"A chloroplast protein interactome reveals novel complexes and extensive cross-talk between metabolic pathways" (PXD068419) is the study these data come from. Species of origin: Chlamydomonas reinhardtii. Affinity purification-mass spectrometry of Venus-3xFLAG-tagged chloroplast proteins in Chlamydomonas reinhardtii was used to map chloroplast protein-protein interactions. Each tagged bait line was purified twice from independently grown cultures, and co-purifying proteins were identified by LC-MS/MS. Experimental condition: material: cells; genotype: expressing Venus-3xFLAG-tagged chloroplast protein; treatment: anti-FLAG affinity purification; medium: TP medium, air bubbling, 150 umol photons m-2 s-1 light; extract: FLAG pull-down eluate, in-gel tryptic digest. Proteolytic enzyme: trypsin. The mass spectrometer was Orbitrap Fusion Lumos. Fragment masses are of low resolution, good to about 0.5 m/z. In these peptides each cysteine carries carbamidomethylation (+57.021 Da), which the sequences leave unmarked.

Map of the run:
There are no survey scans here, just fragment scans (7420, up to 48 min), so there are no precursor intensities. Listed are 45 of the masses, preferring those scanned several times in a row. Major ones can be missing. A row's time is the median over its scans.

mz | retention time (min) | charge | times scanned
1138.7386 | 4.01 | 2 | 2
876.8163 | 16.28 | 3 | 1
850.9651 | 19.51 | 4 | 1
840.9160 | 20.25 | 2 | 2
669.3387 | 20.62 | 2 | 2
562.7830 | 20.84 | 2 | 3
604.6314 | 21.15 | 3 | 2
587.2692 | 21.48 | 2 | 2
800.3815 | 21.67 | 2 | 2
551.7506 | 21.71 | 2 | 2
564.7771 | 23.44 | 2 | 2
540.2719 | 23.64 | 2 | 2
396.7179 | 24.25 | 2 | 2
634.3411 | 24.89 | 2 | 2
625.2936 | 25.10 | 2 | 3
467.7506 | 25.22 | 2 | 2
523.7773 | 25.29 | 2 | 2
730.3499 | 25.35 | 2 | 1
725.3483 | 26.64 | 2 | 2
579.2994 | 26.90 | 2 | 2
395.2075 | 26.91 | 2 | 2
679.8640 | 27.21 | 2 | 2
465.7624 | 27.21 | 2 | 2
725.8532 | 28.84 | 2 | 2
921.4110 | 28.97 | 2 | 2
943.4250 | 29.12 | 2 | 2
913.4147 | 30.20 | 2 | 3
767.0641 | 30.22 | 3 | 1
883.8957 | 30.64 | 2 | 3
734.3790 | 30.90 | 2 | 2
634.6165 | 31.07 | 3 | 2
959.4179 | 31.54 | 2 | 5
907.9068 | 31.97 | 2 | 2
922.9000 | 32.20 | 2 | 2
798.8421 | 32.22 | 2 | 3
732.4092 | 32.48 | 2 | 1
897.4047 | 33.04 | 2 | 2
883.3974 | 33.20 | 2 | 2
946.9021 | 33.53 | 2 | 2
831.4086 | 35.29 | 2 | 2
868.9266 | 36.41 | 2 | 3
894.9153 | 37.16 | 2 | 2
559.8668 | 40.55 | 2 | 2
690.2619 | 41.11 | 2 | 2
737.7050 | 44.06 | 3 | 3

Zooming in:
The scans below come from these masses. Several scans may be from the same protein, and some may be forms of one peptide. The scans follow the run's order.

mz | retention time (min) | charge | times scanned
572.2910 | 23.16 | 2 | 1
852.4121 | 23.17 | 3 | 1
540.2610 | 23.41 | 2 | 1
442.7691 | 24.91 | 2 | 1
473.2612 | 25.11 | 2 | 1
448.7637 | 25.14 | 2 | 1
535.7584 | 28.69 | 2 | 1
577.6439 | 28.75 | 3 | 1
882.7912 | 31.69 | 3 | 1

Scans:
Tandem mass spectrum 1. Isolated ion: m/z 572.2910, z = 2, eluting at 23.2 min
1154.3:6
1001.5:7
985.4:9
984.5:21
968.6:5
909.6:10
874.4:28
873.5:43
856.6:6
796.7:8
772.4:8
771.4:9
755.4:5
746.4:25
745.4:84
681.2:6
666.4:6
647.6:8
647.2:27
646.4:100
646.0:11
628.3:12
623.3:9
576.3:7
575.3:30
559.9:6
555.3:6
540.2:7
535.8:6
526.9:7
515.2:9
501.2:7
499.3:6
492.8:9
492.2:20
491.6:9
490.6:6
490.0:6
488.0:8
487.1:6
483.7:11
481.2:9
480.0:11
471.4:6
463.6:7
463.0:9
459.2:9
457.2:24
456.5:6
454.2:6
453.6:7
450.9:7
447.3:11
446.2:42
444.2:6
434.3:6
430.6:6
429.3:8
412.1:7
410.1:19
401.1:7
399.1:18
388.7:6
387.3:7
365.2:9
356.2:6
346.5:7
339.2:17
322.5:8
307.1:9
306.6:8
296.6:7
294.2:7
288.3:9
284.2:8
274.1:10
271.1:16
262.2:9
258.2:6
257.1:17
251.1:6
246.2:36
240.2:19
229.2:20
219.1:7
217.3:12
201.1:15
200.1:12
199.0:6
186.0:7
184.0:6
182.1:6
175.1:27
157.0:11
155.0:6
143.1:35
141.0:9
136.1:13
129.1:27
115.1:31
Possible peptides: {"AAQQVAEAEAR": "almost certain, 99%"}
Protein: Uncharacterized protein (CHLRE_09g405701v5, A0A2K3DF94)
What each peak is:
  175.1 y1
  246.2 y2
  446.2 y4
  575.3 y5
  288.3 y5^2
  646.4 y6
  745.4 y7
  873.5 y8
  1001.5 y9
  501.2 y9^2
  143.1 b2
  271.1 b3
  399.1 b4
  229.2 y2-17
  429.3 y4-17
  628.3 y6-18
  984.5 y9-17
  115.1 a2
  447.3 y4+i
  576.3 y5+i
  647.2 y6+i
  746.4 y7+i
  874.4 y8+i
  985.4 y9-17+i

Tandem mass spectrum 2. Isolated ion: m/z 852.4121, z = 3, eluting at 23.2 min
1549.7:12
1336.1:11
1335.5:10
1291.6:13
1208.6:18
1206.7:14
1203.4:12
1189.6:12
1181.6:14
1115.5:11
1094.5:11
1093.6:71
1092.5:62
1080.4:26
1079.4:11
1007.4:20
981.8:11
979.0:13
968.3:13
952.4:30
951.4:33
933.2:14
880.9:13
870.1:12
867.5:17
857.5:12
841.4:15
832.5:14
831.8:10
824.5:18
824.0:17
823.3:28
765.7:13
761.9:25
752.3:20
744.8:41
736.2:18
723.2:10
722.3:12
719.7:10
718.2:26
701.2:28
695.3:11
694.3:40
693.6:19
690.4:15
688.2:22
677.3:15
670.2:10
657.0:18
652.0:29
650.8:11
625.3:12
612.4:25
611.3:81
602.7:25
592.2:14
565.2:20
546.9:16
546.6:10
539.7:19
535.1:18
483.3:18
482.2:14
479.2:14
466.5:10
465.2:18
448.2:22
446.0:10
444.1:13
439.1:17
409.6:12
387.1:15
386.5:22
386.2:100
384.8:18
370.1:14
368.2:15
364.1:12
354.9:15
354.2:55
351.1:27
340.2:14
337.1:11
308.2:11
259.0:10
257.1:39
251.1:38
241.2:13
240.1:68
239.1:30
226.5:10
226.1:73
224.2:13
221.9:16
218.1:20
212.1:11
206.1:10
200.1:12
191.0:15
Possible peptides: {"HLGEQEEQQQQQPQQQPQPAAK": "almost certain, 98%"}
Protein: Uncharacterized protein (CHLRE_09g405701v5, A0A2K3DF94)
What each peak is:
  218.1 y2
  386.2 y4
  611.3 y6
  867.5 y8
  1092.5 y10
  546.9 y10^2
  251.1 b2
  308.2 b3
  565.2 b5
  694.3 b6
  823.3 b7
  951.4 b8
  1079.4 b9
  1335.5 b11
  200.1 y2-18
  722.3 y7-17
  677.3 b6-17
  1189.6 b10-18
  612.4 y6+i
  695.3 b6+i

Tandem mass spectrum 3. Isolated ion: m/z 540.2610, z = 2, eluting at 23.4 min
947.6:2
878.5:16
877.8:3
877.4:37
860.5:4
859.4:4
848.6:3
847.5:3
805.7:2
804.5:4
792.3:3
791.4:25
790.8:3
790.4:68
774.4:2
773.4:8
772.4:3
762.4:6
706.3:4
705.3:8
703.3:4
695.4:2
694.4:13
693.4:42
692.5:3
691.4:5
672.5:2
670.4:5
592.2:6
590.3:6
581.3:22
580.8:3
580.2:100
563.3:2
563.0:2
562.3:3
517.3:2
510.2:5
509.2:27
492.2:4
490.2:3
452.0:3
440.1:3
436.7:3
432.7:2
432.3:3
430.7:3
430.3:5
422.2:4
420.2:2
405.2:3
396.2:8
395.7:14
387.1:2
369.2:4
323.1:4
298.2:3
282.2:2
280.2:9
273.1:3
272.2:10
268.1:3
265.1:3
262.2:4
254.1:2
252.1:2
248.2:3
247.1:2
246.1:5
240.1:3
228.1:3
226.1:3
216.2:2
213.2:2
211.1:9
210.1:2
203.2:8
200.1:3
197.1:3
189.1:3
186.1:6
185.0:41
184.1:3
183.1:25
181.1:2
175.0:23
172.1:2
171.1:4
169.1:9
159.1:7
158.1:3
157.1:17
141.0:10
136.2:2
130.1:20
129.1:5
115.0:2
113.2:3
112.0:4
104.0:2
Possible peptides: {"TTSPIASCSR": "almost certain, 99%"}
Protein: Uncharacterized protein (CHLRE_18g750047v5, A0A2K3CNK7)
What each peak is:
  422.2 y3
  509.2 y4
  580.2 y5
  693.4 y6
  790.4 y7
  395.7 y7^2
  877.4 y8
  203.2 b2
  387.1 b4
  157.1 y1-18
  492.2 y4-17
  562.3 y5-18
  772.4 y7-18
  859.4 y8-18
  185.0 b2-18
  272.2 b3-18
  369.2 b4-18
  175.0 y1 or a2
  510.2 y4+i
  694.4 y6+i

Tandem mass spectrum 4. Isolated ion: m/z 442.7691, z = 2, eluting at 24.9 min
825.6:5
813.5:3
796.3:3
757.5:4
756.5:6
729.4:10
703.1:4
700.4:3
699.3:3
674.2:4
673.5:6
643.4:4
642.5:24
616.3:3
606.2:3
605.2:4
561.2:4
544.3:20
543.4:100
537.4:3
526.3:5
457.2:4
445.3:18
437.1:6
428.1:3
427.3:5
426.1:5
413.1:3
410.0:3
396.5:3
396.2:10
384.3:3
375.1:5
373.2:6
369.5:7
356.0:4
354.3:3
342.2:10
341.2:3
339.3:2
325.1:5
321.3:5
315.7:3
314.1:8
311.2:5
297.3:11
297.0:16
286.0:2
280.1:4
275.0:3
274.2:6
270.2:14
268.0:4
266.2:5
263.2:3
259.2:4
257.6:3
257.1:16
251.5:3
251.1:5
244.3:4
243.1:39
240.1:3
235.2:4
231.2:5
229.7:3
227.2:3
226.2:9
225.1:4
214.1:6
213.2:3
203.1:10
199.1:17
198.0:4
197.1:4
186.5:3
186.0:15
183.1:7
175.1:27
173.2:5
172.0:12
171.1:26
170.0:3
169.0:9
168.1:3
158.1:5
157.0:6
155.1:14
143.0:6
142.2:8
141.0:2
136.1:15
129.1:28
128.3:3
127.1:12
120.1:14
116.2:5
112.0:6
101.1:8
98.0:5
Possible peptides: {"AGNVVAVVR": "almost certain, 99%"}
Protein: Uncharacterized protein (CHLRE_09g405701v5, A0A2K3DF94)
What each peak is:
  175.1 y1
  274.2 y2
  543.4 y5
  642.5 y6
  756.5 y7
  813.5 y8
  129.1 b2
  243.1 b3
  342.2 b4
  526.3 y5-17
  225.1 b3-18
  226.2 b3-17
  325.1 b4-17
  101.1 a2
  544.3 y5+i
  643.4 y6+i
  757.5 y7+i

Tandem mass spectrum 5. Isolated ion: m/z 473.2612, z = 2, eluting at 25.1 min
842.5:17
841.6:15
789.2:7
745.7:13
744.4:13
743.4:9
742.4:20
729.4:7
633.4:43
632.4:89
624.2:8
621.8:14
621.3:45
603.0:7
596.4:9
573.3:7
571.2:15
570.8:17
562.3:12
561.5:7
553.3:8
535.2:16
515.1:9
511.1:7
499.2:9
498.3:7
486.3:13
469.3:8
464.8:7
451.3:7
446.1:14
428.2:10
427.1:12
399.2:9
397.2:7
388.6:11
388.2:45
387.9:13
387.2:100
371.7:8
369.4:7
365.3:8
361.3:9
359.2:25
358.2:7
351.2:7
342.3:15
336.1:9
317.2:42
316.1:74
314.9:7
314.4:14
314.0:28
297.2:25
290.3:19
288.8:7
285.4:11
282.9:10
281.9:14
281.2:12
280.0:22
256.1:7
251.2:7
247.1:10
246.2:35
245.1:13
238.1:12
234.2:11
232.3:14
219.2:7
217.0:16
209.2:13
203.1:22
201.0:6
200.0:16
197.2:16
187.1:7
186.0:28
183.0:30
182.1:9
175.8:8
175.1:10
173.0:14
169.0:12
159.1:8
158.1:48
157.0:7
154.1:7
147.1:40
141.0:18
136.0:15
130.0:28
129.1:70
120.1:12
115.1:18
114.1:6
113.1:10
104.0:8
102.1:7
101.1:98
Possible peptides: {"NAQPFAAVK": "almost certain, 99%"}
Protein: Uncharacterized protein (CHLRE_09g405701v5, A0A2K3DF94)
What each peak is:
  147.1 y1
  246.2 y2
  388.2 y4
  535.2 y5
  632.4 y6
  186.0 b2
  314.0 b3
  129.1 y1-18
  169.0 b2-17
  297.2 b3-17
  158.1 a2
  120.1 immonium F
  633.4 y6+i

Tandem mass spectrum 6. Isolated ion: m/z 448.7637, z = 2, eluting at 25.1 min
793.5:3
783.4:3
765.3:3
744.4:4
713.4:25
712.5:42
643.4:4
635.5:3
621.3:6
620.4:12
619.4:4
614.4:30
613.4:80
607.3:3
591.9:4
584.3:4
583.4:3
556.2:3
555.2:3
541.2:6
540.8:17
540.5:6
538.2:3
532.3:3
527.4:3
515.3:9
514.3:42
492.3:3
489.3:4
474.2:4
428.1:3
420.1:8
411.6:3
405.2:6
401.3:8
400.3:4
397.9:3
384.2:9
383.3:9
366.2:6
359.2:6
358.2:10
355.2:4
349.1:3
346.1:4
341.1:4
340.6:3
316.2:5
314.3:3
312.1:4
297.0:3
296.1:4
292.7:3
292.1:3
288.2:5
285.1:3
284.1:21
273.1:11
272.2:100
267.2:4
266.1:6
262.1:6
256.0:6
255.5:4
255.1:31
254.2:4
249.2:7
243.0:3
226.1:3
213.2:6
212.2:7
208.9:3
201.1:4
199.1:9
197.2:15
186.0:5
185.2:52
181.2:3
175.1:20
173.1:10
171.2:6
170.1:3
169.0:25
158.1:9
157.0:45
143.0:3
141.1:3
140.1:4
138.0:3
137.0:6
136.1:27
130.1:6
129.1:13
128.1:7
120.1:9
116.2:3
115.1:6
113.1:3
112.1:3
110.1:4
Possible peptides: {"SPVVIEPR": "almost certain, 99%"}
Protein: Uncharacterized protein (CHLRE_18g750047v5, A0A2K3CNK7)
What each peak is:
  175.1 y1
  272.2 y2
  401.3 y3
  514.3 y4
  613.4 y5
  712.5 y6
  185.2 b2
  284.1 b3
  383.3 b4
  254.2 y2-18
  157.0 a2
  515.3 y4+i
  614.4 y5+i
  713.4 y6+i

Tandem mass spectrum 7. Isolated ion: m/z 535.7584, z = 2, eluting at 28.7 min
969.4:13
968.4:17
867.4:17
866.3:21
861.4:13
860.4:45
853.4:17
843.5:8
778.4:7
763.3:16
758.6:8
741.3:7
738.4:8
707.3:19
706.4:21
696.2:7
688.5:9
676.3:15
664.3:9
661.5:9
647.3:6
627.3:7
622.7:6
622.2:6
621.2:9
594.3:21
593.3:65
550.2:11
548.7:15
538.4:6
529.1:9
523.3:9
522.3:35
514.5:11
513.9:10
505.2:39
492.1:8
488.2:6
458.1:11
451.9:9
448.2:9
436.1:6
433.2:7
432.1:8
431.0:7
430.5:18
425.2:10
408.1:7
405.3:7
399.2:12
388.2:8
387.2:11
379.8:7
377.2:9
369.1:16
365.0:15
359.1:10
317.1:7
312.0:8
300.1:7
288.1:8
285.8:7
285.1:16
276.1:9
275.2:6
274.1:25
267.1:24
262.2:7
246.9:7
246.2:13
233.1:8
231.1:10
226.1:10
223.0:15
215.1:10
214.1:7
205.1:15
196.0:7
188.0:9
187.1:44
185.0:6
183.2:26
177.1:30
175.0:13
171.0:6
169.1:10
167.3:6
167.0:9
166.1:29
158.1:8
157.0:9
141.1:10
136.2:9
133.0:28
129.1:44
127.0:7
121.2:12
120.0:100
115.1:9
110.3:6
Possible peptides: {"GFCLAPYSR": "almost certain, 99%"}
Protein: Pherophorin domain-containing protein (CHLRE_01g047265v5, A0A2K3E7T6)
What each peak is:
  175.0 y1
  262.2 y2
  425.2 y3
  522.3 y4
  593.3 y5
  706.4 y6
  866.3 y7
  205.1 b2
  365.0 b3
  157.0 y1-18
  408.1 y3-17
  505.2 y4-17
  187.1 b2-18
  177.1 a2
  120.0 immonium F
  136.2 immonium Y
  523.3 y4+i
  594.3 y5+i

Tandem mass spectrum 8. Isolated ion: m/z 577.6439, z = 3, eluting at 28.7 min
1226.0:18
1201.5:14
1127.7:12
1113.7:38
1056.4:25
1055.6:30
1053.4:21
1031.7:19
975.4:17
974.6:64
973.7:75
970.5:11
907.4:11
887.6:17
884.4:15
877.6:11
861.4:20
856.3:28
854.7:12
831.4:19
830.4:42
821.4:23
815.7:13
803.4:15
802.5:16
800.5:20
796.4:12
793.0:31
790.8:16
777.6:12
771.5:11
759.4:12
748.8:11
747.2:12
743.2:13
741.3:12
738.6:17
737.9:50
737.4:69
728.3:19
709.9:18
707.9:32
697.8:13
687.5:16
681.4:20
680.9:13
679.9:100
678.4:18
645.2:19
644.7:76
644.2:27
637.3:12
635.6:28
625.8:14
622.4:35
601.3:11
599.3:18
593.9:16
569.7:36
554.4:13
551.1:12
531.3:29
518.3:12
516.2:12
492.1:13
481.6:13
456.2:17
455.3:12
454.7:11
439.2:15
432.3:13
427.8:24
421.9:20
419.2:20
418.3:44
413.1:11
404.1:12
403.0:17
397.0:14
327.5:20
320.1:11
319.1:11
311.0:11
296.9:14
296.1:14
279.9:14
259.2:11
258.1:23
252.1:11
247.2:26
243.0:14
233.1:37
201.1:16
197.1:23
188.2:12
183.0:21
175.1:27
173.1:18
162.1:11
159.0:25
Possible peptides: {"AGEDATGRPVVFIVSGR": "almost certain, 99%"}
Protein: Pherophorin domain-containing protein (CHLRE_01g047265v5, A0A2K3E7T6)
What each peak is:
  175.1 y1
  319.1 y3
  418.3 y4
  531.3 y5
  678.4 y6
  777.6 y7
  973.7 y9
  593.9 y11^2
  644.7 y12^2
  679.9 y13^2
  737.4 y14^2
  830.4 y16^2
  258.1 b3
  1053.4 b11

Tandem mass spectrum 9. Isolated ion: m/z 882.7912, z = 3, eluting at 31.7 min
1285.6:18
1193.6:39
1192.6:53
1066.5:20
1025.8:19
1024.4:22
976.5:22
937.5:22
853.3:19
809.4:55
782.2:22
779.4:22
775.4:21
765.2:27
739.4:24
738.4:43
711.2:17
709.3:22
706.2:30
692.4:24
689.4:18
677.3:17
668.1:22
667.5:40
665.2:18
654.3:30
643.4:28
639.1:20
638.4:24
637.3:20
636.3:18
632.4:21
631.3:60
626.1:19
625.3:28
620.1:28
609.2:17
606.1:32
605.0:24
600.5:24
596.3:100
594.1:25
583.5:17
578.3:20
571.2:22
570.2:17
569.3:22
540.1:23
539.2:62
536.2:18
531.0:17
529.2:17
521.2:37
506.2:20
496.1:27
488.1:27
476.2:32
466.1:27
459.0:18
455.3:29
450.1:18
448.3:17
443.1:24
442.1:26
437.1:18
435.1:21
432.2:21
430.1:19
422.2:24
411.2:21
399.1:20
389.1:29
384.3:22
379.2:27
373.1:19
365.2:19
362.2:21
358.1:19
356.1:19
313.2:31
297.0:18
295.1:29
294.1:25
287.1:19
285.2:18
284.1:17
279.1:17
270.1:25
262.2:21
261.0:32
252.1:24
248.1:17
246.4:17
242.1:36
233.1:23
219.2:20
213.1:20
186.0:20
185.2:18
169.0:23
Possible peptides: {"LVTGQYATCAFLEPASGAAAAGPPVVK": "highly likely, 90%"}
Protein: Regulator of chromosome condensation (CHLRE_08g370900v5, A0A2K3DH76)
What each peak is:
  539.2 y5
  596.3 y6
  667.5 y7
  738.4 y8
  809.4 y9
  937.5 y11
  1024.4 y12
  1192.6 y14
  213.1 b2
  521.2 y5-18
  578.3 y6-18
  540.1 y5+i
  739.4 y8+i
  1193.6 y14+i

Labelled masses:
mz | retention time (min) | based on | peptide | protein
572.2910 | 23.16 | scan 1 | AAQQVAEAEAR | Uncharacterized protein (A0A2K3DF94)
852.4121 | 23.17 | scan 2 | HLGEQEEQQQQQPQQQPQPAAK | Uncharacterized protein (A0A2K3DF94)
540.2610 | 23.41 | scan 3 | TTSPIASCSR | Uncharacterized protein (A0A2K3CNK7)
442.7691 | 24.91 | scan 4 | AGNVVAVVR | Uncharacterized protein (A0A2K3DF94)
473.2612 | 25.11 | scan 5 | NAQPFAAVK | Uncharacterized protein (A0A2K3DF94)
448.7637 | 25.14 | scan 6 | SPVVIEPR | Uncharacterized protein (A0A2K3CNK7)
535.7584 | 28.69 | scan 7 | GFCLAPYSR | Pherophorin domain-containing protein (A0A2K3E7T6)
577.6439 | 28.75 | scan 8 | AGEDATGRPVVFIVSGR | Pherophorin domain-containing protein (A0A2K3E7T6)
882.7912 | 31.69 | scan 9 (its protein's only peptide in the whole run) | LVTGQYATCAFLEPASGAAAAGPPVVK | Regulator of chromosome condensation (A0A2K3DH76) (rests on one peptide)

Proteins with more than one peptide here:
- Scans 1, 2, 4 and 5: 4 peptides of Uncharacterized protein (CHLRE_09g405701v5, A0A2K3DF94). These scans cover residues 118-126, 135-154 and 453-474 of its 1040 residues.
- Scans 3 and 6: 2 peptides of Uncharacterized protein (CHLRE_18g750047v5, A0A2K3CNK7). These scans cover residues 2862-2869 and 3624-3633 of its 4534 residues.
- Scans 7 and 8: 2 peptides of Pherophorin domain-containing protein (CHLRE_01g047265v5, A0A2K3E7T6). These scans cover residues 421-446 of its 1294 residues.